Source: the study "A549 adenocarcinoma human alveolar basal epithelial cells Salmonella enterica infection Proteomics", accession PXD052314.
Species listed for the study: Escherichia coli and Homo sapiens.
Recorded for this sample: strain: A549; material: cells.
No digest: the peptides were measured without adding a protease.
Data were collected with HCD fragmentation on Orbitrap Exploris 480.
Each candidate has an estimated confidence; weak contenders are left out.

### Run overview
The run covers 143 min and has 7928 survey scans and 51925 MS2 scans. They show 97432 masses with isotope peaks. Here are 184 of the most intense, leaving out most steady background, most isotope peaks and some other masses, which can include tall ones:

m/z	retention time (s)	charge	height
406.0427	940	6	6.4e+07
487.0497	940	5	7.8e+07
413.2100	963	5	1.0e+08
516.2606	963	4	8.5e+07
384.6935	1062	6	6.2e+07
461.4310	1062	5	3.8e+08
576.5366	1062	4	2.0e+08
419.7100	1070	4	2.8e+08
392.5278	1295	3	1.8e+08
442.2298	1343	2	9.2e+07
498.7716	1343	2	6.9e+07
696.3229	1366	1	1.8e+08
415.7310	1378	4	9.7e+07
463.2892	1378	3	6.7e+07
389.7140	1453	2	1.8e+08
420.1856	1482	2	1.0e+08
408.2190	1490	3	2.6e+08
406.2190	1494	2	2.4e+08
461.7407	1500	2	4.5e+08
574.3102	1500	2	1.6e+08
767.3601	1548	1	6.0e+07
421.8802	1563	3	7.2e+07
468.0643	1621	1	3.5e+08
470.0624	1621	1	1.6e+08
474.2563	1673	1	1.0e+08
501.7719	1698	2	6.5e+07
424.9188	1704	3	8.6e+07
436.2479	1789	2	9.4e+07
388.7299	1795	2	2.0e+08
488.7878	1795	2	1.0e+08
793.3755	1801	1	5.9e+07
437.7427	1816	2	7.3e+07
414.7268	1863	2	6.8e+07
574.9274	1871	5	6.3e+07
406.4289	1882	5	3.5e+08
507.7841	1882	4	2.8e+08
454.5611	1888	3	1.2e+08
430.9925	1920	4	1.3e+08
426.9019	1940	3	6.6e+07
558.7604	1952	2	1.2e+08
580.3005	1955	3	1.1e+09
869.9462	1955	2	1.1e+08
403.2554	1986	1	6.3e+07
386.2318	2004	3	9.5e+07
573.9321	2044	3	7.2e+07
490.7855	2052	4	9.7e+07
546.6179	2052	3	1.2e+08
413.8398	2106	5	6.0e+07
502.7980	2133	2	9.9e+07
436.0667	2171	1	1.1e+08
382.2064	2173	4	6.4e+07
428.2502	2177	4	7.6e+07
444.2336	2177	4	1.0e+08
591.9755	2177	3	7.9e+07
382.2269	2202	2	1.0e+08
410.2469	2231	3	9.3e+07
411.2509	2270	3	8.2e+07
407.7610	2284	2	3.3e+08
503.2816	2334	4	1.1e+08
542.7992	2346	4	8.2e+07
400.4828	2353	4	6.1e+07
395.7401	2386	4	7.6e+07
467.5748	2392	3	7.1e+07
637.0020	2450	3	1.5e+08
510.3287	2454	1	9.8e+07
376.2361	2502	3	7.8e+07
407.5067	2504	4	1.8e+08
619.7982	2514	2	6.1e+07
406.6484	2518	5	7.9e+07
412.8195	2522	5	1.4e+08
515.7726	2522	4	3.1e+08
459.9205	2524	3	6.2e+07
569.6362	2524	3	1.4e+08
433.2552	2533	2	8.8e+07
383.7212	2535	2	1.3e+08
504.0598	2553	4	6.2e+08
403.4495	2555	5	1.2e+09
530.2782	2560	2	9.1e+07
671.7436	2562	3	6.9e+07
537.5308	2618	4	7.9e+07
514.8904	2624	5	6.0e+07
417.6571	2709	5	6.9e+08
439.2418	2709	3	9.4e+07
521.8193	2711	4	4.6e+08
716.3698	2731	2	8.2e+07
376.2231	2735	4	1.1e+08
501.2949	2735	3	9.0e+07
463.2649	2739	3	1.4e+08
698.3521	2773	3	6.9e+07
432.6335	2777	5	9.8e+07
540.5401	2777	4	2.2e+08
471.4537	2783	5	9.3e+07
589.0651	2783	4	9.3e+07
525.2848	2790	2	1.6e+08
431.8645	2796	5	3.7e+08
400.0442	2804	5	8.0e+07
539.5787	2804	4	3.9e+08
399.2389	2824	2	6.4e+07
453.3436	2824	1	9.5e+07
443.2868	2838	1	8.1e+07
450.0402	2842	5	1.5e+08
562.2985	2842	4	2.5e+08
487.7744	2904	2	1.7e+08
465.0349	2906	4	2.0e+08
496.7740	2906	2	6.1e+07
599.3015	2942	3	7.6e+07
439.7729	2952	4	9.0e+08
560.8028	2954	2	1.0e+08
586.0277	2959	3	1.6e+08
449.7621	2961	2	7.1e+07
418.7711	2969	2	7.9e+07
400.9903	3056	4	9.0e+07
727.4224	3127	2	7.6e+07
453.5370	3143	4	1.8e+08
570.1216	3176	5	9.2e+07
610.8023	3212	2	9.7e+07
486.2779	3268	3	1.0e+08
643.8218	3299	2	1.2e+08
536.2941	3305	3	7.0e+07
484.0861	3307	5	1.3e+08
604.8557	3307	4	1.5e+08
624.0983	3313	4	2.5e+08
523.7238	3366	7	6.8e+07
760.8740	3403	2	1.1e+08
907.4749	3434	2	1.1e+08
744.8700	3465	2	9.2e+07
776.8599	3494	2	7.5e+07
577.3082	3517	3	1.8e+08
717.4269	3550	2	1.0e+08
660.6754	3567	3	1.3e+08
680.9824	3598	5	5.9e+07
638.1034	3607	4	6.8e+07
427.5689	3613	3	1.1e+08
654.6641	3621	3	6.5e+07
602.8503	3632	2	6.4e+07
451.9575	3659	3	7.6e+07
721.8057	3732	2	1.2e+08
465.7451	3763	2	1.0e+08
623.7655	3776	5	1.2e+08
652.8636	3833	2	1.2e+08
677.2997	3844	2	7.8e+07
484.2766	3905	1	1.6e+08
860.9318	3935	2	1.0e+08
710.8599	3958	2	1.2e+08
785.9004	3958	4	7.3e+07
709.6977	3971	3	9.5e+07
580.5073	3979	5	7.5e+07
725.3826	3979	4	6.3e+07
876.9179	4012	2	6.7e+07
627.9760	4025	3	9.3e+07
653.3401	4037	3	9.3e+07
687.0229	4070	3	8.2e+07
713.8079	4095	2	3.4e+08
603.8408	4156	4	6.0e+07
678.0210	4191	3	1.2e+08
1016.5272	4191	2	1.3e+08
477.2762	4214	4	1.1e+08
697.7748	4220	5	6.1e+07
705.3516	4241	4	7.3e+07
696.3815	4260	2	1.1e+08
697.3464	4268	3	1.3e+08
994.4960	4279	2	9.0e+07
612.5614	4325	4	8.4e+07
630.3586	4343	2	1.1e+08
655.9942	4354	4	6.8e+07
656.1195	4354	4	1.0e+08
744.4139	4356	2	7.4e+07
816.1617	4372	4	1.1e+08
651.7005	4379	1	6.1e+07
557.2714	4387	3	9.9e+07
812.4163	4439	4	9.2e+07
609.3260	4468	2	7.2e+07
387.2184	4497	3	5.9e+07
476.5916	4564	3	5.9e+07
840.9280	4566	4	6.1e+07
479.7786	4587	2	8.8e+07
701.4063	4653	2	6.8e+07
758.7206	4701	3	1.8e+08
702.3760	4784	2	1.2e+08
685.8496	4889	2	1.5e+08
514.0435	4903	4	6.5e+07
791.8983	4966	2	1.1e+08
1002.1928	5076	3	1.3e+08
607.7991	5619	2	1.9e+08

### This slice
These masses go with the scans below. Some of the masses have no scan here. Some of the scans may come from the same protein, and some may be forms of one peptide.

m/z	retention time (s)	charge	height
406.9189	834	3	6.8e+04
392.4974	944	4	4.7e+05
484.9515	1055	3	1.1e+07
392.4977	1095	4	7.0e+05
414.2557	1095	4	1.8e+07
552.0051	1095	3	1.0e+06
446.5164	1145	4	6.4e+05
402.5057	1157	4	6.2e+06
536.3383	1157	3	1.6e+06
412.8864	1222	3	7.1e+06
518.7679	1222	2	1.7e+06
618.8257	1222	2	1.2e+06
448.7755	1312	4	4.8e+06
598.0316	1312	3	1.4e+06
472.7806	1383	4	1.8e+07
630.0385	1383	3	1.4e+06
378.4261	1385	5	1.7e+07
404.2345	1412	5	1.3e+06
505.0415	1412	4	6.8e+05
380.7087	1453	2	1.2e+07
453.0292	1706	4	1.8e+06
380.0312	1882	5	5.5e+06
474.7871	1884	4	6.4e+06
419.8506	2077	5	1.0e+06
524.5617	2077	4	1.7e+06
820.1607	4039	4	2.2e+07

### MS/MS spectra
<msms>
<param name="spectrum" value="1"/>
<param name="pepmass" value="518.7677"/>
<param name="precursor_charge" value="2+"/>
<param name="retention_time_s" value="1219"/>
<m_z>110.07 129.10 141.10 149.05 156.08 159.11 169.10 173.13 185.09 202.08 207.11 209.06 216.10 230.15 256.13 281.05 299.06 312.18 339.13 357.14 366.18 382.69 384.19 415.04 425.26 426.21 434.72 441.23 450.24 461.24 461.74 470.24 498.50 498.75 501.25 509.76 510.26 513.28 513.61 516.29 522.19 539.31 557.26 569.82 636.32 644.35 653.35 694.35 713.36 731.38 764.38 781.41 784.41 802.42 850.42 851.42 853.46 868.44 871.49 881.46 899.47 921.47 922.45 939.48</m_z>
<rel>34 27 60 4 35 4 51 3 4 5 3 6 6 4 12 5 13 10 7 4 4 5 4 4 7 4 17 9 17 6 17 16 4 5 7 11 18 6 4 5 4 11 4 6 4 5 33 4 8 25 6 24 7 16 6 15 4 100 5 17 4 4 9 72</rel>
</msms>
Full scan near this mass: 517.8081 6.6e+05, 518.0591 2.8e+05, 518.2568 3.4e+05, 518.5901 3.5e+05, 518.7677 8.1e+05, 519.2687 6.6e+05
Sequence: PASQNNLRH
Estimated confidence: 99%
Also possible: none
Explained peaks: 156.08 = y1, 312.18 = y2, 425.26 = y3, 539.31 = y4, 653.35 = y5, 781.41 = y6, 868.44 = y7, 434.72 = y7++, 939.48 = y8, 470.24 = y8++, 169.10 = b2, 256.13 = b3, 384.19 = b4, 881.46 = b8, 441.23 = b8++, 636.32 = y5-NH3, 764.38 = y6-NH3, 382.69 = y6-NH3++, 851.42 = y7-NH3, 426.21 = y7-NH3++, 921.47 = y8-H2O, 922.45 = y8-NH3, 461.24 = y8-H2O++, 366.18 = b4-H2O, 141.10 = a2, 853.46 = a8, 509.76 = precursor-H2O++, 510.26 = precursor-NH3++, 216.10 = int(SQ), 110.07 = imm(H)

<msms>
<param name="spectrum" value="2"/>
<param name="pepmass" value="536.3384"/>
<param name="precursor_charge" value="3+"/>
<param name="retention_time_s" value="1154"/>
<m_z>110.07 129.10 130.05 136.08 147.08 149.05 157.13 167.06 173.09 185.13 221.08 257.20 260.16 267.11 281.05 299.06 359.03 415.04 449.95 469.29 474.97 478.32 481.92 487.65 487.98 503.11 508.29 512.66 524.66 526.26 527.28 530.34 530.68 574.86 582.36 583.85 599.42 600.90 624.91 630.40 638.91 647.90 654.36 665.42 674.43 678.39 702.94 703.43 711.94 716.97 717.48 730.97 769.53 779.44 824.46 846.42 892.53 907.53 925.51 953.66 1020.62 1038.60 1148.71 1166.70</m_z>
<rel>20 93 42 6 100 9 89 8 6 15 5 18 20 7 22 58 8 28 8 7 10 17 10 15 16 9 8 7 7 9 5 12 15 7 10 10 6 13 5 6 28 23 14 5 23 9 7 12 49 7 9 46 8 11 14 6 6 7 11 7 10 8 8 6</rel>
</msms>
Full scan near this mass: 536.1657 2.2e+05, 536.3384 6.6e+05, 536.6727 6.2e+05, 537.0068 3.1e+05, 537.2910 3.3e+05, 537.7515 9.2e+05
Sequence: AIKKKLTGIKHELQ
Estimated confidence: 99%
Also possible: none
Explained peaks: 147.08 = y1, 260.16 = y2, 526.26 = y4, 654.36 = y5, 824.46 = y7, 925.51 = y8, 1038.60 = y9, 583.85 = y10++, 647.90 = y11++, 711.94 = y12++, 474.97 = y12+++, 512.66 = y13+++, 185.13 = b2, 953.66 = b9, 674.43 = b12++, 730.97 = b13++, 130.05 = y1-NH3, 702.94 = y12-H2O++, 703.43 = y12-NH3++, 600.90 = b11-H2O++, 665.42 = b12-H2O++, 157.13 = a2, 530.34 = precursor-H2O+++, 257.20 = int(KK), 267.11 = int(HE), 508.29 = int(IKHE), 110.07 = imm(H), 530.68 = precursor-H2O+++ M+1

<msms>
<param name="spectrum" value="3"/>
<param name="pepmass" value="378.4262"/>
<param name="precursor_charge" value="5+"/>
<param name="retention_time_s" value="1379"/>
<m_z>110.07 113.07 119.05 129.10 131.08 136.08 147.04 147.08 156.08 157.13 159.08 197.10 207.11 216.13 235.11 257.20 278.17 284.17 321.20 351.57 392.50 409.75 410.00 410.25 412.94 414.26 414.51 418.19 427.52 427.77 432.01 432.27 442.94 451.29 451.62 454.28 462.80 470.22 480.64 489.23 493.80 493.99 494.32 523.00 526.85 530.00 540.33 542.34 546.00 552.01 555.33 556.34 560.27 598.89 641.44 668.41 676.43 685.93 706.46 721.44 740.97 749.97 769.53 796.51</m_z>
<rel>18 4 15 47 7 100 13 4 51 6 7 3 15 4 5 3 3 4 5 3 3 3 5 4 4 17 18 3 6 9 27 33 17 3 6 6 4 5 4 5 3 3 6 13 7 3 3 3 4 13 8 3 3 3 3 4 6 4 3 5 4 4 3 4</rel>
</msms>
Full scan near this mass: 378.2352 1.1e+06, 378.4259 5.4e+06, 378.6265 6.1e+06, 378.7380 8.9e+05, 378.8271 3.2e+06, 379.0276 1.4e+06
Sequence: YASSKDAIKKKLTGIKH
Estimated confidence: 99%
Also possible: none
Explained peaks: 156.08 = y1, 284.17 = y2, 454.28 = y4, 555.33 = y5, 278.17 = y5++, 668.41 = y6, 796.51 = y7, 462.80 = y8++, 526.85 = y9++, 351.57 = y9+++, 412.94 = y11+++, 676.43 = y12++, 451.29 = y12+++, 493.99 = y13+++, 523.00 = y14+++, 552.01 = y15+++, 235.11 = b2, 207.11 = a2, 131.08 = int(AS-CO), 159.08 = int(AS), 216.13 = int(SK), 257.20 = int(KK), 418.19 = int(SSKD), 110.07 = imm(H), 136.08 = imm(Y)

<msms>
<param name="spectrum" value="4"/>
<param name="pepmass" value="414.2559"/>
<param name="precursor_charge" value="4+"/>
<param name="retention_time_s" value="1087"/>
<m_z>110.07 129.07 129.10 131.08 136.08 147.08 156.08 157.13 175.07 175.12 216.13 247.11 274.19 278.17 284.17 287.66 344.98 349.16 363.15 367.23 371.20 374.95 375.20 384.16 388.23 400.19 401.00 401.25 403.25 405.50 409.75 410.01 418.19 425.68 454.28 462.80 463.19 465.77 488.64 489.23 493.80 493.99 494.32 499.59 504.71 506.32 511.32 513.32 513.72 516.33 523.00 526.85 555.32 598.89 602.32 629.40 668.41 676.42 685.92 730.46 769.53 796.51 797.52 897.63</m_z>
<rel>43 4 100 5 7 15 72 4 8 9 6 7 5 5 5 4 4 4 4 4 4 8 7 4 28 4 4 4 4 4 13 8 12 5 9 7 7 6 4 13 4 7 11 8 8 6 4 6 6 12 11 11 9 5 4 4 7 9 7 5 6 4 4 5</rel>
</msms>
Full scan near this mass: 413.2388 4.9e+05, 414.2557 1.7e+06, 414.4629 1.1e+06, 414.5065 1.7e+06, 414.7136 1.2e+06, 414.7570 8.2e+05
Against scan 3, the neutral mass is about 234.10 Da lighter. Recurring here: that scan's y5, y5++, y6, y7, y8++, y9++, y12++ and y14+++.
Sequence: SSKDAIKKKLTGIKH
Estimated confidence: 99%
Also possible: none
Explained peaks: 156.08 = y1, 284.17 = y2, 454.28 = y4, 555.32 = y5, 278.17 = y5++, 668.41 = y6, 796.51 = y7, 462.80 = y8++, 526.85 = y9++, 676.42 = y12++, 523.00 = y14+++, 175.07 = b2, 418.19 = b4, 489.23 = b5, 602.32 = b6, 493.80 = b9++, 367.23 = b10+++, 685.92 = b13++, 147.08 = a2, 409.75 = precursor-H2O++++, 216.13 = int(SK), 110.07 = imm(H), 797.52 = y7 M+1

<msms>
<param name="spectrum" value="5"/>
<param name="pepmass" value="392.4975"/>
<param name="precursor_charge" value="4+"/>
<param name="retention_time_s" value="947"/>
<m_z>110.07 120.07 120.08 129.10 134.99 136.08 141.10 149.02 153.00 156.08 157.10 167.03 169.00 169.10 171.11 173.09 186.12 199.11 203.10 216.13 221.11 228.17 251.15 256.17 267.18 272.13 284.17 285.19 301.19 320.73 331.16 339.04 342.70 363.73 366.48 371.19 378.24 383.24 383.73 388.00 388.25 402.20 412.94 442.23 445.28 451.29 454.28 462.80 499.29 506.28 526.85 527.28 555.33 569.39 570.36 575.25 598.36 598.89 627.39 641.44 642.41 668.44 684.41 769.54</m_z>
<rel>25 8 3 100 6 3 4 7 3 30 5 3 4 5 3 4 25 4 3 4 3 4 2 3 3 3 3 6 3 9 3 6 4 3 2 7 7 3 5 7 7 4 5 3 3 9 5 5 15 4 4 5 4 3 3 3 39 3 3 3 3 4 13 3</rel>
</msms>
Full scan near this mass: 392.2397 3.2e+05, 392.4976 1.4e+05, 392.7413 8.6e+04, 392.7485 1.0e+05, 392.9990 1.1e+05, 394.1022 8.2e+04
Relative to scan 4, the neutral mass is about 87.03 Da lighter. The peaks in common include scan 4's y1, y2, y4, y5, y8++ and y9++. Moved by the same mass, divided by the ion's charge: scan 4's b4 to 331.16 (b3 here), b5 to 402.20 (b4 here), b13++ to 642.41 (b12++ here).
Sequence: SKDAIKKKLTGIKH
Estimated confidence: 99%
Also possible: none
Explained peaks: 156.08 = y1, 284.17 = y2, 454.28 = y4, 555.33 = y5, 462.80 = y8++, 526.85 = y9++, 412.94 = y11+++, 451.29 = y12+++, 216.13 = b2, 331.16 = b3, 402.20 = b4, 642.41 = b12++, 199.11 = b2-NH3, 388.00 = precursor-H2O++++, 388.25 = precursor-NH3++++, 110.07 = imm(H)

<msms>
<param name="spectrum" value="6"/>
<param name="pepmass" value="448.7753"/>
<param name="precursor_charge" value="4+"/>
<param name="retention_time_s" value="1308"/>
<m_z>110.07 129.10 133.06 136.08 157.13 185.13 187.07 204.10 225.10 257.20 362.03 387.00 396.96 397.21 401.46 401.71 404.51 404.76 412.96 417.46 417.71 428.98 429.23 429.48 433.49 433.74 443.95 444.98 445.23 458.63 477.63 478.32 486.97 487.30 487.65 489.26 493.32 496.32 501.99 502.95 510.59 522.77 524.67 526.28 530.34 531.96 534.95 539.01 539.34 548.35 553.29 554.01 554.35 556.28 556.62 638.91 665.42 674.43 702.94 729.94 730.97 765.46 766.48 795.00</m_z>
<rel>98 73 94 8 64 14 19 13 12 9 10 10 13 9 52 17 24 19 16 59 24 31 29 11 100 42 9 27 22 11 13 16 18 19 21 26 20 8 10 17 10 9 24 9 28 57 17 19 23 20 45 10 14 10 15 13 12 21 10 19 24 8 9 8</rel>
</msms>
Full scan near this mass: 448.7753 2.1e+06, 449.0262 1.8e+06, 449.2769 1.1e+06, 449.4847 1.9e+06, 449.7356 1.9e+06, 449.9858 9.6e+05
Relative to scan 2, this peptide measures about 185.08 Da heavier. Recurring here: that scan's b2, b12++ and b13++.
Sequence: AIKKKLTGIKHELQAN
Estimated confidence: 90%
Also possible: none
Explained peaks: 133.06 = y1, 204.10 = y2, 185.13 = b2, 674.43 = b12++, 730.97 = b13++, 487.65 = b13+++, 795.00 = b14++, 530.34 = b14+++, 554.01 = b15+++, 187.07 = y2-NH3, 665.42 = b12-H2O++, 157.13 = a2, 110.07 = imm(H), 554.35 = b15+++ M+1

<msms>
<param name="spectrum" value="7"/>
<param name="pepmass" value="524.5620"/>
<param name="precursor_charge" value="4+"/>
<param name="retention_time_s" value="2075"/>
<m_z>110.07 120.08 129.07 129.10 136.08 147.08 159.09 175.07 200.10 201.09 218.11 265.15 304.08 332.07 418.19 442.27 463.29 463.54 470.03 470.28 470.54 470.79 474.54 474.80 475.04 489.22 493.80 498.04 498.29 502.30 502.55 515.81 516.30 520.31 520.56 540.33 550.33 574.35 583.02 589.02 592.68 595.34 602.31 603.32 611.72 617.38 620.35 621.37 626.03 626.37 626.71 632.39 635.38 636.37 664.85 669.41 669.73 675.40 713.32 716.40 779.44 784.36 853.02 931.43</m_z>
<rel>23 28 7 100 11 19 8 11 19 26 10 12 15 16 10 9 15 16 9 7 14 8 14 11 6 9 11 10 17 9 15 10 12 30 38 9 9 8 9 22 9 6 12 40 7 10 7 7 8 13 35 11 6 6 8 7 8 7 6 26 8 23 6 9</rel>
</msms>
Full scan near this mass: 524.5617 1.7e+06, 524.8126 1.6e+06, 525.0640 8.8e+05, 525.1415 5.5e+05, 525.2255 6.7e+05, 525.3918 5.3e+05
Relative to scan 4, this peptide measures about 441.22 Da heavier. The peaks in common include scan 4's b2, b4, b5, b6 and b9++.
Sequence: SSKDAIKKKLTGIKHELQA
Estimated confidence: 90%
Also possible: none
Explained peaks: 218.11 = y2, 175.07 = b2, 418.19 = b4, 489.22 = b5, 602.31 = b6, 493.80 = b9++, 589.02 = b16+++, 626.71 = b17+++, 669.41 = b18+++, 200.10 = y2-H2O, 201.09 = y2-NH3, 147.08 = a2, 520.31 = precursor-NH3++++, 110.07 = imm(H), 520.56 = precursor-NH3++++ M+1

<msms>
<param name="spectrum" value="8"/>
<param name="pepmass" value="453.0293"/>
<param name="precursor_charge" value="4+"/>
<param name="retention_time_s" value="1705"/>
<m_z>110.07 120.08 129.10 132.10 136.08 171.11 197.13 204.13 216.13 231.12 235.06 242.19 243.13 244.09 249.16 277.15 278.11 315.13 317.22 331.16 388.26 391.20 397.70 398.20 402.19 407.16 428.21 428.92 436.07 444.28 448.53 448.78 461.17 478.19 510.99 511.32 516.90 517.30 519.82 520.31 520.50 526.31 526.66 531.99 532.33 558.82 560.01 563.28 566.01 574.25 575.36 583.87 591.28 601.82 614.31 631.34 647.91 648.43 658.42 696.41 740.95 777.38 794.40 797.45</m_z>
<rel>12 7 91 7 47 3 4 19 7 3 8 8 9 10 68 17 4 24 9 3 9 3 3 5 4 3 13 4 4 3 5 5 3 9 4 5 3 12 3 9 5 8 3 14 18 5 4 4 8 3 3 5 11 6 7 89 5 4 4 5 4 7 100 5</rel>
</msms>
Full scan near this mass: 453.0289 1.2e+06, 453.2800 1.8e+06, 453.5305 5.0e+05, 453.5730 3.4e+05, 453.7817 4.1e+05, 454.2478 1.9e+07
Compared with scan 5, the neutral mass is about 242.13 Da heavier. Shared peaks include that scan's b2, b3 and b4. Shifted by that mass, divided by the ion's charge: that scan's y1 to 398.20 (y3 here), y4 to 696.41 (y6 here), y5 to 797.45 (y7 here), y8++ to 583.87 (y10++ here), y9++ to 647.91 (y11++ here).
Sequence: SKDAIKKKLTGIKHEL
Estimated confidence: 90%
Also possible: none
Explained peaks: 132.10 = y1, 398.20 = y3, 696.41 = y6, 797.45 = y7, 519.82 = y9++, 583.87 = y10++, 647.91 = y11++, 531.99 = y14+++, 216.13 = b2, 331.16 = b3, 402.19 = b4, 560.01 = b15+++, 243.13 = y2-H2O, 575.36 = y10-NH3++, 448.53 = precursor-H2O++++, 448.78 = precursor-NH3++++, 110.07 = imm(H), 532.33 = y14+++ M+1

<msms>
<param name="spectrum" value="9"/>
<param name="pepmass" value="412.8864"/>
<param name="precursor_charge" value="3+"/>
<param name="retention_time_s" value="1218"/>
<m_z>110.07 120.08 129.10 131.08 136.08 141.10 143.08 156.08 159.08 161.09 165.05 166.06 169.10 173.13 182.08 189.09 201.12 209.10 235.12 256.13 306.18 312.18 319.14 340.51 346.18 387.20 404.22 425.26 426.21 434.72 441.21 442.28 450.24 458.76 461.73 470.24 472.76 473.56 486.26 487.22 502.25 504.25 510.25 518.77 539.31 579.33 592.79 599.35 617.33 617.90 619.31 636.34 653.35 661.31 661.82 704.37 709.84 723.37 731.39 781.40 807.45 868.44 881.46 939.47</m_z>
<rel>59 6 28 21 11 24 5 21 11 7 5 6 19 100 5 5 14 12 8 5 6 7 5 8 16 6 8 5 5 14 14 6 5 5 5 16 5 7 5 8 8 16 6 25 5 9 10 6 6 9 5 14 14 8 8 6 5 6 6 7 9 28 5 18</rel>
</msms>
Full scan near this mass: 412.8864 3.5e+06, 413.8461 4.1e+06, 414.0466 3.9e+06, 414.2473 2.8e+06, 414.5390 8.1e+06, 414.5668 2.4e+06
Compared with scan 1, this peptide measures about 200.12 Da heavier. Recurring here: scan 1's y3, y4, y5, y6, y7, y7++, y8 and y8++.
Sequence: SLPASQNNLRH
Estimated confidence: 99%
Also possible: none
Explained peaks: 156.08 = y1, 312.18 = y2, 425.26 = y3, 539.31 = y4, 653.35 = y5, 781.40 = y6, 868.44 = y7, 434.72 = y7++, 939.47 = y8, 470.24 = y8++, 518.77 = y9++, 346.18 = y9+++, 201.12 = b2, 426.21 = y7-NH3++, 461.73 = y8-NH3++, 510.25 = y9-NH3++, 173.13 = a2, 131.08 = int(AS-CO), 141.10 = int(PA-CO), 159.08 = int(AS), 169.10 = int(PA), 256.13 = int(PAS), 110.07 = imm(H)
Likely co-fragmented peptide: RALTHIDHSLSRQN, 4+, precursor 412.72. Ions: 504.25 = y4, 579.33 = b5, 617.33 = y5, 704.37 = y6, 807.45 = b7

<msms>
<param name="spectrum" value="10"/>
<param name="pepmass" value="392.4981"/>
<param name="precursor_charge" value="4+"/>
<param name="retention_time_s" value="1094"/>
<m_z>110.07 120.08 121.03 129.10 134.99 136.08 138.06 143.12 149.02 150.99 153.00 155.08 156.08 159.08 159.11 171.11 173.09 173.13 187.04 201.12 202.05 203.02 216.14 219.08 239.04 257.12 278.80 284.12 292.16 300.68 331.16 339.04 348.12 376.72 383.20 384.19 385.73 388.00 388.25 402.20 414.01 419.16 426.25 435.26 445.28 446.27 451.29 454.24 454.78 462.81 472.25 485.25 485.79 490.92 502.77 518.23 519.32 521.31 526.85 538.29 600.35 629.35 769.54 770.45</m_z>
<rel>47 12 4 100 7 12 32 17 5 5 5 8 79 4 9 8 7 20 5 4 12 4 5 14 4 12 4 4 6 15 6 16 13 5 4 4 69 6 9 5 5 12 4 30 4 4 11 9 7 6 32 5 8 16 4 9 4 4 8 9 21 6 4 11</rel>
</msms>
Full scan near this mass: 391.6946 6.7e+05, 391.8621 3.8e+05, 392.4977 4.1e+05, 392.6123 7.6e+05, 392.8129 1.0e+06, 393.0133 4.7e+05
Same precursor as scan 5, but 2 min later. The peaks in common include that scan's b2, b3, b4, y1, y8++, y9++ and y12+++.
Sequence: SKDAIKKKLTGIKH
Estimated confidence: 90%
Also possible: none
Explained peaks: 156.08 = y1, 462.81 = y8++, 526.85 = y9++, 451.29 = y12+++, 216.14 = b2, 331.16 = b3, 402.20 = b4, 384.19 = b4-H2O, 388.00 = precursor-H2O++++, 388.25 = precursor-NH3++++, 110.07 = imm(H)
Likely co-fragmented peptide: AM[Oxidation]EAVKQGSATVGLKSKTH, 5+, precursor 392.61. Ions: 219.08 = b2, 257.12 = y2, 348.12 = b3, 419.16 = b4, 472.25 = y4, 518.23 = b5, 600.35 = y5

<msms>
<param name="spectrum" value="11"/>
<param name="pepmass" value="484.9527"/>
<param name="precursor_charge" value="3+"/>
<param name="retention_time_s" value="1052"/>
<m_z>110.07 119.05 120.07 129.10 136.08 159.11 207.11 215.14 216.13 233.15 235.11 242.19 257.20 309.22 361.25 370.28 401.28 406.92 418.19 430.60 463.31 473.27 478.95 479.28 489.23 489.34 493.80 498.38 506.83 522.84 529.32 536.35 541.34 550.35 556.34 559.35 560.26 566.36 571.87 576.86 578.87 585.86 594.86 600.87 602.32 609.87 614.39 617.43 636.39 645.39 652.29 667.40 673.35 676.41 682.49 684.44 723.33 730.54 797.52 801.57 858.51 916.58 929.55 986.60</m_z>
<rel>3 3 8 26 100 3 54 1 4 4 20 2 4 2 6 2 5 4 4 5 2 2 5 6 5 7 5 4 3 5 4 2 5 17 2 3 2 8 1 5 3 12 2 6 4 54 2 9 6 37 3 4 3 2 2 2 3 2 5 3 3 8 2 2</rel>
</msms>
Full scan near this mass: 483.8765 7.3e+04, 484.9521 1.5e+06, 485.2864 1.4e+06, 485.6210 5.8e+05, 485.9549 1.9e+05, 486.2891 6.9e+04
Against scan 3, this peptide measures about 435.26 Da lighter. Recurring here: that scan's b2. Shifted by that mass, divided by the ion's charge: that scan's y5 to 120.07 (y1 here), y6 to 233.15 (y2 here), y7 to 361.25 (y3 here), y9++ to 309.22 (y5++ here), y15+++ to 406.92 (y11+++ here).
Sequence: YASSKDAIKKKLT
Estimated confidence: 99%
Also possible: none
Explained peaks: 120.07 = y1, 233.15 = y2, 361.25 = y3, 489.34 = y4, 617.43 = y5, 309.22 = y5++, 401.28 = y7++, 916.58 = y8, 522.84 = y9++, 566.36 = y10++, 609.87 = y11++, 406.92 = y11+++, 645.39 = y12++, 430.60 = y12+++, 235.11 = b2, 652.29 = b6, 723.33 = b7, 667.40 = b12++, 215.14 = y2-H2O, 600.87 = y11-H2O++, 636.39 = y12-H2O++, 207.11 = a2, 478.95 = precursor-H2O+++, 479.28 = precursor-NH3+++, 216.13 = int(SK), 242.19 = int(IK), 257.20 = int(KK), 370.28 = int(IKK), 418.19 = int(SSKD), 136.08 = imm(Y)

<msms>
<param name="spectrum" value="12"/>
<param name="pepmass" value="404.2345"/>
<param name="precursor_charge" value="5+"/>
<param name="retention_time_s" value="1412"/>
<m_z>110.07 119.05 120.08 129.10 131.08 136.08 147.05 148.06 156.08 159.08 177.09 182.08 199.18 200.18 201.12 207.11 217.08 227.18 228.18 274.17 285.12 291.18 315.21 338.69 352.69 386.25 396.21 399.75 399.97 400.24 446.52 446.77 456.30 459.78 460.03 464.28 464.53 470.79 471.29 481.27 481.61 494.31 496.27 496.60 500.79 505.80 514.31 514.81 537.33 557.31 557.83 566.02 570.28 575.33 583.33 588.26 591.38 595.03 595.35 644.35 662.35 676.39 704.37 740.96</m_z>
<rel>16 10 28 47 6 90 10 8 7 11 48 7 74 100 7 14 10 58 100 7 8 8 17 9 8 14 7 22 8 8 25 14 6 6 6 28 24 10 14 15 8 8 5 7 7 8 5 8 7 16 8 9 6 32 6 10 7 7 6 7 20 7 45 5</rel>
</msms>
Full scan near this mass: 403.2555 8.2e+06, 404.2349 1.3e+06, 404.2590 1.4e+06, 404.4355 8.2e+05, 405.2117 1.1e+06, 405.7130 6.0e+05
Relative to scan 3, this peptide measures about 129.04 Da heavier. Moved by the same mass, divided by the ion's charge: that scan's y1 to 285.12 (y2 here), y4 to 583.33 (y5 here), y9++ to 591.38 (y10++ here), y12++ to 740.96 (y13++ here), y12+++ to 494.31 (y13+++ here).
Sequence: YASSKDAIKKKLTGIKHE
Estimated confidence: 90%
Also possible: none
Explained peaks: 148.06 = y1, 285.12 = y2, 207.11 = y3++, 583.33 = y5, 591.38 = y10++, 740.96 = y13++, 494.31 = y13+++, 566.02 = y15+++, 595.03 = y16+++, 110.07 = imm(H), 136.08 = imm(Y)

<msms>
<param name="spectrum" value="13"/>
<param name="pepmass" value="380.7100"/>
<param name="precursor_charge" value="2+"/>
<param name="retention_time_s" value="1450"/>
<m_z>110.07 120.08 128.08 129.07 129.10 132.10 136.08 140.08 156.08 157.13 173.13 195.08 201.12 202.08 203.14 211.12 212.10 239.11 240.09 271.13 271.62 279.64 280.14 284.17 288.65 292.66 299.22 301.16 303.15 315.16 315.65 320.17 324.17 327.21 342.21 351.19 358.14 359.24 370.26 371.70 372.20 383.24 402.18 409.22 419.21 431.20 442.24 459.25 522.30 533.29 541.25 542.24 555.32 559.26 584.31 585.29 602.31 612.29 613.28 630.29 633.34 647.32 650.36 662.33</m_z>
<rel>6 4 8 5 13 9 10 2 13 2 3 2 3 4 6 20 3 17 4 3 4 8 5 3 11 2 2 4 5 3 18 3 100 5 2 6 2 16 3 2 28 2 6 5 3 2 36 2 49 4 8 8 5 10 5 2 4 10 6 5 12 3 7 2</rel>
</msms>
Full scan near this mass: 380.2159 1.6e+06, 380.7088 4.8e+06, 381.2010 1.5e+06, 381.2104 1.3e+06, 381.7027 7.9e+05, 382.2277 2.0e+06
Sequence: GAVACRAL
Estimated confidence: 45%
Also possible: none of these (55%)
Explained peaks: 132.10 = y1, 203.14 = y2, 359.24 = y3, 533.29 = y5, 129.07 = b2, 402.18 = b5, 279.64 = b6++, 315.16 = b7++, 342.21 = y3-NH3, 541.25 = b6-NH3, 271.13 = b6-NH3++, 612.29 = b7-NH3, 371.70 = precursor-H2O++, 372.20 = precursor-NH3++

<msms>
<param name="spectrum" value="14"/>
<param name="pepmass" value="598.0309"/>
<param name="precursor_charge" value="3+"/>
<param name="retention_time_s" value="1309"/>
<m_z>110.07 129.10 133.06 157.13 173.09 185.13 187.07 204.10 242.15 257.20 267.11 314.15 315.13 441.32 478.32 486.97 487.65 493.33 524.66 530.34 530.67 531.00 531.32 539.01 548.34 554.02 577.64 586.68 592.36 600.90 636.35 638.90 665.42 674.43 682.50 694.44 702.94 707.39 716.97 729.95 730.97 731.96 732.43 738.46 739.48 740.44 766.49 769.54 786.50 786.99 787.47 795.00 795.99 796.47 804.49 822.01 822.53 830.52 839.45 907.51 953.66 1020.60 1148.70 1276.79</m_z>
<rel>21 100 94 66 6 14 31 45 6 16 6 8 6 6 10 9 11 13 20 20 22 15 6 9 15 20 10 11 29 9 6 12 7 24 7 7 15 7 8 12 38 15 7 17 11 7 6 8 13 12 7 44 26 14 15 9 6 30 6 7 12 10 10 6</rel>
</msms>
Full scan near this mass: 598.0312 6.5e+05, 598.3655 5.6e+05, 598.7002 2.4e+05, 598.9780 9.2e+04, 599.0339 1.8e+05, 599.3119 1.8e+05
Same neutral mass as scan 6, at another charge and at about the same time. The peaks in common include that scan's b2, b12++, b13++, b14++, y1 and y2.
Sequence: AIKKKLTGIKHELQAN
Estimated confidence: 99%
Also possible: none
Explained peaks: 133.06 = y1, 204.10 = y2, 839.45 = y7, 740.44 = y13++, 804.49 = y14++, 185.13 = b2, 441.32 = b4, 682.50 = b6, 953.66 = b9, 674.43 = b12++, 730.97 = b13++, 795.00 = b14++, 830.52 = b15++, 187.07 = y2-NH3, 314.15 = y3-H2O, 315.13 = y3-NH3, 600.90 = b11-H2O++, 665.42 = b12-H2O++, 786.50 = b14-NH3++, 822.01 = b15-NH3++, 157.13 = a2, 592.36 = precursor-NH3+++, 242.15 = int(LQ), 257.20 = int(KK), 267.11 = int(HE), 110.07 = imm(H)

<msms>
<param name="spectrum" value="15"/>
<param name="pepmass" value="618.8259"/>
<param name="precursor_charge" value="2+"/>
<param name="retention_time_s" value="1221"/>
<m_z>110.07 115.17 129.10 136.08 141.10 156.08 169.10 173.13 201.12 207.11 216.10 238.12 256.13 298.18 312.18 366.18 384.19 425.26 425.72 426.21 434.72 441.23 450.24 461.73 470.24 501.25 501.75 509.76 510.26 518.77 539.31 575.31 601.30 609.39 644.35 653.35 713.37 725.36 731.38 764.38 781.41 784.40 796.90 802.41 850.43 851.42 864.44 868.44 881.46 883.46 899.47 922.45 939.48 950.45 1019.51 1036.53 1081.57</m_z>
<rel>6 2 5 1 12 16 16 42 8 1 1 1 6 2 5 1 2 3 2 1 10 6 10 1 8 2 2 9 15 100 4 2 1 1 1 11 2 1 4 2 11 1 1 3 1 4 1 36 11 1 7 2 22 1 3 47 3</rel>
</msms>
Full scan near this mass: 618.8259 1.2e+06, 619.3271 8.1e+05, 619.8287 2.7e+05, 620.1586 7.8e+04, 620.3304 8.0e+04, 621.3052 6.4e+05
The same neutral mass as scan 9, at another charge and at about the same time. Recurring here: that scan's y4, y5, y6, y7, y7++, y8, y8++ and y9++.
Sequence: SLPASQNNLRH
Estimated confidence: 99%
Also possible: none
Explained peaks: 156.08 = y1, 312.18 = y2, 425.26 = y3, 539.31 = y4, 653.35 = y5, 781.41 = y6, 868.44 = y7, 434.72 = y7++, 939.48 = y8, 470.24 = y8++, 1036.53 = y9, 518.77 = y9++, 575.31 = y10++, 201.12 = b2, 298.18 = b3, 1081.57 = b10, 764.38 = y6-NH3, 850.43 = y7-H2O, 851.42 = y7-NH3, 425.72 = y7-H2O++, 426.21 = y7-NH3++, 922.45 = y8-NH3, 461.73 = y8-NH3++, 1019.51 = y9-NH3, 509.76 = y9-H2O++, 510.26 = y9-NH3++, 173.13 = a2, 141.10 = int(PA-CO), 169.10 = int(PA), 216.10 = int(SQ), 238.12 = int(PAS-H2O), 256.13 = int(PAS), 384.19 = int(PASQ), 110.07 = imm(H)

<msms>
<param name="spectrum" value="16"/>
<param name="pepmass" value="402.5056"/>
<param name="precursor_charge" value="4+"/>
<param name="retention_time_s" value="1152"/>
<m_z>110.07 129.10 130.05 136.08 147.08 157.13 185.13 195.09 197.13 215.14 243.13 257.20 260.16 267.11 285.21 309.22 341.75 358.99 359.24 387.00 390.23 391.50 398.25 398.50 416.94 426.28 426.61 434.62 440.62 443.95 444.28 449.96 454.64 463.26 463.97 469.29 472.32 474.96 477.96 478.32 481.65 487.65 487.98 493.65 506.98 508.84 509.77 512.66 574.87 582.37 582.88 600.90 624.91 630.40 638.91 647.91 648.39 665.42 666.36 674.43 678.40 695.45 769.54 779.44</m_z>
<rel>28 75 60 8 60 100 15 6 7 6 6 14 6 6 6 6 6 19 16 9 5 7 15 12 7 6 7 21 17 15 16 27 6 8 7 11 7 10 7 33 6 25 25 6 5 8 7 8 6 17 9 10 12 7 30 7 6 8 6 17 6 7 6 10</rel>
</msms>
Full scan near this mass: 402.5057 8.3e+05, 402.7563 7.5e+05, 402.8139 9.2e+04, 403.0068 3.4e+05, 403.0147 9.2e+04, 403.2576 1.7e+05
Same neutral mass as scan 2, in a different charge state and at about the same time. Recurring here: scan 2's b2, b12++, y1, y2, y12+++ and y13+++.
Sequence: AIKKKLTGIKHELQ
Estimated confidence: 99%
Also possible: none
Explained peaks: 147.08 = y1, 260.16 = y2, 463.26 = y8++, 474.96 = y12+++, 512.66 = y13+++, 185.13 = b2, 285.21 = b5++, 341.75 = b6++, 674.43 = b12++, 449.96 = b12+++, 487.65 = b13+++, 130.05 = y1-NH3, 243.13 = y2-NH3, 600.90 = b11-H2O++, 665.42 = b12-H2O++, 157.13 = a2, 398.25 = precursor-NH3++++, 197.13 = int(LT-H2O), 215.14 = int(LT), 257.20 = int(KK), 267.11 = int(HE), 110.07 = imm(H), 398.50 = precursor-NH3++++ M+1, 487.98 = b13+++ M+1

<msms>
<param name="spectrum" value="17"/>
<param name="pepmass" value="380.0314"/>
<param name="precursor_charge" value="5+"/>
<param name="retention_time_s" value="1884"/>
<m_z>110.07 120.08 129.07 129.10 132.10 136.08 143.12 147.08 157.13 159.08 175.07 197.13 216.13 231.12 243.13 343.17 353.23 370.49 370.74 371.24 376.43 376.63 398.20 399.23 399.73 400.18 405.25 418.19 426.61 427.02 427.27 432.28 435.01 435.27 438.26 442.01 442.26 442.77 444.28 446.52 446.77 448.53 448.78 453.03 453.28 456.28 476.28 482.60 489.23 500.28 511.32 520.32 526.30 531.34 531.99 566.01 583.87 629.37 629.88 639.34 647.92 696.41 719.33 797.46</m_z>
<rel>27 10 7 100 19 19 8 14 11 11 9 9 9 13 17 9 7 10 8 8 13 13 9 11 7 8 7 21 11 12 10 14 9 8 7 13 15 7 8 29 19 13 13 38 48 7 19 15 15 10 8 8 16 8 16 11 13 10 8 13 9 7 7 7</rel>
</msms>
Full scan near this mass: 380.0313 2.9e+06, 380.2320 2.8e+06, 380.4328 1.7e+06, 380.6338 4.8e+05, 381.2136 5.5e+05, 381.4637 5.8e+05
Against scan 8, this peptide measures about 87.03 Da heavier. The peaks in common include scan 8's y1, y3, y6, y7, y10++, y11++ and y14+++. Moved by the same mass: scan 8's b3 to 418.19 (b4 here), b4 to 489.23 (b5 here).
Sequence: SSKDAIKKKLTGIKHEL
Estimated confidence: 99%
Also possible: none
Explained peaks: 132.10 = y1, 398.20 = y3, 526.30 = y4, 696.41 = y6, 797.46 = y7, 399.23 = y7++, 583.87 = y10++, 647.92 = y11++, 432.28 = y11+++, 531.99 = y14+++, 175.07 = b2, 418.19 = b4, 489.23 = b5, 629.37 = b12++, 243.13 = y2-H2O, 446.77 = y8-H2O++, 400.18 = b4-H2O, 147.08 = a2, 376.43 = precursor-H2O^5, 376.63 = precursor-NH3^5, 110.07 = imm(H)

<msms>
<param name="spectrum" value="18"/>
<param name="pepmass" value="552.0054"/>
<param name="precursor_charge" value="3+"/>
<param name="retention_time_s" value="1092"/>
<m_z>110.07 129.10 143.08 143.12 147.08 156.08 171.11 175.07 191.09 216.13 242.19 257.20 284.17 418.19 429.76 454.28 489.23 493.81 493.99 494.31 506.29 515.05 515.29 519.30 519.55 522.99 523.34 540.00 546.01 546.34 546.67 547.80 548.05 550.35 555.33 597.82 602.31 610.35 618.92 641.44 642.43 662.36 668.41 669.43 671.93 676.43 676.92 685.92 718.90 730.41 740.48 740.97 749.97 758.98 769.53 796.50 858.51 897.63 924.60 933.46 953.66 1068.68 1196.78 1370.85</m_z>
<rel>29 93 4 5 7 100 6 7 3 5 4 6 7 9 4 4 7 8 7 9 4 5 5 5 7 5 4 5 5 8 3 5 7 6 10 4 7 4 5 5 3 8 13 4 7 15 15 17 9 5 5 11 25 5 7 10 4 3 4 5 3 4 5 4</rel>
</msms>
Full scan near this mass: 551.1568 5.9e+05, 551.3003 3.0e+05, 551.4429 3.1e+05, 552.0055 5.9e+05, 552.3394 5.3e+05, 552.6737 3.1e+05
The same neutral mass as scan 4, at another charge and at about the same time. The peaks in common include that scan's b13++, y1, y2, y4, y5, y6, y7 and y12++.
Sequence: SSKDAIKKKLTGIKH
Estimated confidence: 99%
Also possible: none
Explained peaks: 156.08 = y1, 284.17 = y2, 454.28 = y4, 555.33 = y5, 668.41 = y6, 796.50 = y7, 924.60 = y8, 618.92 = y11++, 676.43 = y12++, 740.48 = y13++, 493.99 = y13+++, 175.07 = b2, 418.19 = b4, 489.23 = b5, 602.31 = b6, 730.41 = b7, 858.51 = b8, 429.76 = b8++, 493.81 = b9++, 550.35 = b10++, 1370.85 = b13, 685.92 = b13++, 749.97 = b14++, 143.08 = b3-H2O++, 676.92 = b13-H2O++, 740.97 = b14-H2O++, 147.08 = a2, 546.01 = precursor-H2O+++, 143.12 = int(GI-CO), 171.11 = int(GI), 216.13 = int(SK), 242.19 = int(IK), 257.20 = int(KK), 110.07 = imm(H), 546.34 = precursor-H2O+++ M+1

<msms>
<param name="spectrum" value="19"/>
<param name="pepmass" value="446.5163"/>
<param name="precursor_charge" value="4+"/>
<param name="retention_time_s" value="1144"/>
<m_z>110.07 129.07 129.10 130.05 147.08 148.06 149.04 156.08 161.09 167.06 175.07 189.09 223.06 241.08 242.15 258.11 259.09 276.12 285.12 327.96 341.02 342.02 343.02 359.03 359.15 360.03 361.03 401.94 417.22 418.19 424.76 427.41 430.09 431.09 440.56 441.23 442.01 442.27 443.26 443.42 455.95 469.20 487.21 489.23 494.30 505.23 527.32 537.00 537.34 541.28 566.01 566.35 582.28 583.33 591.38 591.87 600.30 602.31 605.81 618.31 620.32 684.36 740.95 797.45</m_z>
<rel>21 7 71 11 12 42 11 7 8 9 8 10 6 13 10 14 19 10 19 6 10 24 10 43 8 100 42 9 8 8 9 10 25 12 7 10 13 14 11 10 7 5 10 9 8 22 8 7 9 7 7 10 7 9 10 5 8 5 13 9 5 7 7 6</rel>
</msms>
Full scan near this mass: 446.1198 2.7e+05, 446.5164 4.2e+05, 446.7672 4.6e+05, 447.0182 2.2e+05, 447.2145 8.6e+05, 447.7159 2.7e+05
Relative to scan 17, the neutral mass is about 113.08 Da lighter. Shared peaks include that scan's b2, b4 and b5. Moved by the same mass, divided by the ion's charge: that scan's y3 to 285.12 (y2 here), y6 to 583.33 (y5 here), y7 to 684.36 (y6 here), y10++ to 527.32 (y9++ here), y11++ to 591.38 (y10++ here).
Sequence: SSKDAIKKKLTGIKHE
Estimated confidence: 99%
Also possible: none
Explained peaks: 148.06 = y1, 285.12 = y2, 583.33 = y5, 684.36 = y6, 797.45 = y7, 527.32 = y9++, 591.38 = y10++, 455.95 = y12+++, 740.95 = y13++, 494.30 = y13+++, 537.00 = y14+++, 566.01 = y15+++, 424.76 = y15++++, 175.07 = b2, 418.19 = b4, 489.23 = b5, 602.31 = b6, 130.05 = y1-H2O, 591.87 = b11-H2O++, 147.08 = a2, 442.01 = precursor-H2O++++, 442.27 = precursor-NH3++++, 110.07 = imm(H), 537.34 = y14+++ M+1, 566.35 = y15+++ M+1

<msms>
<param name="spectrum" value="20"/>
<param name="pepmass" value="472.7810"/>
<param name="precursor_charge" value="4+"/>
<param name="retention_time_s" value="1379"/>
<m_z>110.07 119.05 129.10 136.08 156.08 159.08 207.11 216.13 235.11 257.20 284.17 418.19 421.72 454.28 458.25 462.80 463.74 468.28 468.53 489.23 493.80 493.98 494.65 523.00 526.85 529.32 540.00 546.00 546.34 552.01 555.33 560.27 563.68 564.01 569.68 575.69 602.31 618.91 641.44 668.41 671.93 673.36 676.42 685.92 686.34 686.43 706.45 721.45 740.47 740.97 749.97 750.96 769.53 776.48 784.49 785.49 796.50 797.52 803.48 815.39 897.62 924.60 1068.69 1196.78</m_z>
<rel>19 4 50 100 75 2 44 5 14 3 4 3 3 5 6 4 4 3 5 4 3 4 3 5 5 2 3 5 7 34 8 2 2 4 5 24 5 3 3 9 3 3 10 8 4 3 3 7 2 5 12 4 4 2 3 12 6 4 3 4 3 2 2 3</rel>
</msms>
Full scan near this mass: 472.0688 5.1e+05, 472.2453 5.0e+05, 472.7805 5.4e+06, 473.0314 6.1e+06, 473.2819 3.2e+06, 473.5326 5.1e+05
The same neutral mass as scan 3, at another charge and at about the same time. Recurring here: that scan's y6, y7, y8++, y9++, y12++, y13+++, y14+++ and y15+++.
Sequence: YASSKDAIKKKLTGIKH
Estimated confidence: 99%
Also possible: none
Explained peaks: 156.08 = y1, 284.17 = y2, 454.28 = y4, 555.33 = y5, 668.41 = y6, 796.50 = y7, 924.60 = y8, 462.80 = y8++, 526.85 = y9++, 618.91 = y11++, 676.42 = y12++, 740.47 = y13++, 493.98 = y13+++, 523.00 = y14+++, 552.01 = y15+++, 575.69 = y16+++, 235.11 = b2, 207.11 = a2, 468.28 = precursor-H2O++++, 468.53 = precursor-NH3++++, 159.08 = int(AS), 216.13 = int(SK), 257.20 = int(KK), 418.19 = int(SSKD), 110.07 = imm(H), 136.08 = imm(Y)

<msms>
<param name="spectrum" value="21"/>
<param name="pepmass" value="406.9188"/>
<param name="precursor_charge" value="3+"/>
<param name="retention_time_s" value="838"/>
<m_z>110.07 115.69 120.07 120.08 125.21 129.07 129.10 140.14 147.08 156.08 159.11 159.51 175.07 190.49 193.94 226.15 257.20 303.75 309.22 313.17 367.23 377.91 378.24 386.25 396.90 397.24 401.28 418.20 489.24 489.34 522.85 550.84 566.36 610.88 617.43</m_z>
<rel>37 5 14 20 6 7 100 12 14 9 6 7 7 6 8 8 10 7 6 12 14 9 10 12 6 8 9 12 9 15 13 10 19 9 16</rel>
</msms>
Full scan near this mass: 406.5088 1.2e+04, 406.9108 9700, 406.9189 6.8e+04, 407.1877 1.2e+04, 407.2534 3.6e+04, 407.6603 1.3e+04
Relative to scan 11, this peptide measures about 234.10 Da lighter. The peaks in common include scan 11's y1, y4, y5, y5++, y7++, y9++ and y10++. Shifted by that mass: scan 11's b6 to 418.20 (b4 here).
Sequence: SSKDAIKKKLT
Estimated confidence: 99%
Also possible: none
Explained peaks: 120.07 = y1, 489.34 = y4, 617.43 = y5, 309.22 = y5++, 401.28 = y7++, 522.85 = y9++, 566.36 = y10++, 377.91 = y10+++, 175.07 = b2, 418.20 = b4, 147.08 = a2, 378.24 = y10+++ M+1

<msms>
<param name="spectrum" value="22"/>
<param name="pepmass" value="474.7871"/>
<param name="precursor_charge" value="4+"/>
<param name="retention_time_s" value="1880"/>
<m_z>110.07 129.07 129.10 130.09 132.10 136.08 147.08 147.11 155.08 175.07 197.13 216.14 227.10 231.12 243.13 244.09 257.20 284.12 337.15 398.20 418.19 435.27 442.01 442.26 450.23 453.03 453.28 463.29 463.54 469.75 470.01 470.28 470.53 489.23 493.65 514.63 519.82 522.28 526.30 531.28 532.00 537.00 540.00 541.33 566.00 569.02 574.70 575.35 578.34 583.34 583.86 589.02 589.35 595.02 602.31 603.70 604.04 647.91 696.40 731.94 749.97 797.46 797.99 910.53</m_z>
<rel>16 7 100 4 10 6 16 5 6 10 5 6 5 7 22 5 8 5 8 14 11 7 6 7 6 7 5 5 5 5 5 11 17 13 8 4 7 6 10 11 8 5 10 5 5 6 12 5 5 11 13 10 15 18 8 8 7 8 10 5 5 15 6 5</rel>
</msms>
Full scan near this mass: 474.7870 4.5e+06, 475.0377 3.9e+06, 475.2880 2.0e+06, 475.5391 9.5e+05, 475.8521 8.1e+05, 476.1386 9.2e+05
The same neutral mass as scan 17, in a different charge state and at about the same time. Shared peaks include that scan's y1, y3, y4, y6, y7, y10++, y11++ and y14+++.
Sequence: SSKDAIKKKLTGIKHEL
Estimated confidence: 99%
Also possible: none
Explained peaks: 132.10 = y1, 398.20 = y3, 526.30 = y4, 696.40 = y6, 797.46 = y7, 910.53 = y8, 519.82 = y9++, 583.86 = y10++, 647.91 = y11++, 493.65 = y13+++, 532.00 = y14+++, 574.70 = y15+++, 603.70 = y16+++, 453.03 = y16++++, 175.07 = b2, 418.19 = b4, 489.23 = b5, 602.31 = b6, 749.97 = b14++, 589.02 = b16+++, 243.13 = y2-H2O, 575.35 = y10-NH3++, 147.08 = a2, 470.28 = precursor-H2O++++, 470.53 = precursor-NH3++++, 216.14 = int(SK), 257.20 = int(KK), 110.07 = imm(H), 453.28 = y16++++ M+1, 589.35 = b16+++ M+1

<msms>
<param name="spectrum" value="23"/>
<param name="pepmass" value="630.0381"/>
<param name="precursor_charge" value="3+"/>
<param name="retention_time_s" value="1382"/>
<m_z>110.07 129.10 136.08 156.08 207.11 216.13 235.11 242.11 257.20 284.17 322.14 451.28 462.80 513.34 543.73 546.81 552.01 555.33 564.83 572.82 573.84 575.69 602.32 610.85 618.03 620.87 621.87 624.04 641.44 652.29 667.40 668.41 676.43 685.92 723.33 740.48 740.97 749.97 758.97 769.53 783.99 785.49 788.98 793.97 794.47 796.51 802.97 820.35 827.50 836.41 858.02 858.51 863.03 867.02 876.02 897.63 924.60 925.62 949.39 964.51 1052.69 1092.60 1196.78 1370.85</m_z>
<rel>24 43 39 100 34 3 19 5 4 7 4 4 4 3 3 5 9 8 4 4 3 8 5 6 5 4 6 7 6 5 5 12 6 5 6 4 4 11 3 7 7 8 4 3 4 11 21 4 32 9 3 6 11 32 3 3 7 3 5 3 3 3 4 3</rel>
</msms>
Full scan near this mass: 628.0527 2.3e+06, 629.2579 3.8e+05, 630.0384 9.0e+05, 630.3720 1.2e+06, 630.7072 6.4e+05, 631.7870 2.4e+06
Same neutral mass as scan 3, in a different charge state and at about the same time. Shared peaks include scan 3's y1, y2, y5, y6, y7, y8++, y12++ and y15+++.
Sequence: YASSKDAIKKKLTGIKH
Estimated confidence: 99%
Also possible: none
Explained peaks: 156.08 = y1, 284.17 = y2, 555.33 = y5, 668.41 = y6, 796.51 = y7, 924.60 = y8, 462.80 = y8++, 1052.69 = y9, 676.43 = y12++, 740.48 = y13++, 783.99 = y14++, 827.50 = y15++, 552.01 = y15+++, 863.03 = y16++, 575.69 = y16+++, 235.11 = b2, 322.14 = b3, 652.29 = b6, 723.33 = b7, 836.41 = b8, 964.51 = b9, 1092.60 = b10, 546.81 = b10++, 610.85 = b11++, 667.40 = b12++, 802.97 = b15++, 867.02 = b16++, 793.97 = b15-H2O++, 858.02 = b16-H2O++, 858.51 = b16-NH3++, 207.11 = a2, 624.04 = precursor-H2O+++, 216.13 = int(SK), 257.20 = int(KK), 110.07 = imm(H), 136.08 = imm(Y), 794.47 = b15-H2O++ M+1

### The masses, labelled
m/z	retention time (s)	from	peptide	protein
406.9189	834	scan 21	SSKDAIKKKLT	CFL1
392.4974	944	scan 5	SKDAIKKKLTGIKH	CFL1
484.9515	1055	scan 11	YASSKDAIKKKLT	CFL1
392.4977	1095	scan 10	SKDAIKKKLTGIKH	CFL1
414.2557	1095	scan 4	SSKDAIKKKLTGIKH	CFL1
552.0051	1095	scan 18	SSKDAIKKKLTGIKH	CFL1
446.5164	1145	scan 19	SSKDAIKKKLTGIKHE	CFL1
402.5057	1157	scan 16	AIKKKLTGIKHELQ	CFL1
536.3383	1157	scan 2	AIKKKLTGIKHELQ	CFL1
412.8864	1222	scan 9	SLPASQNNLRH	ARL2BP
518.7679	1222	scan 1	PASQNNLRH	ARL2BP
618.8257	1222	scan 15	SLPASQNNLRH	ARL2BP
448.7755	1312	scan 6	AIKKKLTGIKHELQAN	CFL1
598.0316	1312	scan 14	AIKKKLTGIKHELQAN	CFL1
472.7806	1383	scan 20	YASSKDAIKKKLTGIKH	CFL1
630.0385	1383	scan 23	YASSKDAIKKKLTGIKH	CFL1
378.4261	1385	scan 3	YASSKDAIKKKLTGIKH	CFL1
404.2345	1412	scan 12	YASSKDAIKKKLTGIKHE	CFL1
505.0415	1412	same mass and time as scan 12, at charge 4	YASSKDAIKKKLTGIKHE	CFL1
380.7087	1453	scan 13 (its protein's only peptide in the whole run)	GAVACRAL (only a guess)	SAPCD2, if the peptide is right (rests on one peptide)
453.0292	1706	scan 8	SKDAIKKKLTGIKHEL	CFL1
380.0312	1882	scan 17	SSKDAIKKKLTGIKHEL	CFL1
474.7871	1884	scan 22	SSKDAIKKKLTGIKHEL	CFL1
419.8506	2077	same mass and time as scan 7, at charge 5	SSKDAIKKKLTGIKHELQA	CFL1
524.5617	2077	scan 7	SSKDAIKKKLTGIKHELQA	CFL1
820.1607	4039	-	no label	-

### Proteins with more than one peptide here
- Scans 1, 9 and 15: 2 peptides of ADP-ribosylation factor-like protein 2-binding protein (ARL2BP, Q9Y2Y0). These scans cover residues 153-163 of its 163 residues.
- Scans 2, 3, 4, 5, 6, 7, 8, 10, 11, 12, 14, 16, 17, 18, 19, 20, 21, 22 and 23: 12 peptides of Cofilin-1 (CFL1, P23528). These scans cover residues 117-138 of its 166 residues.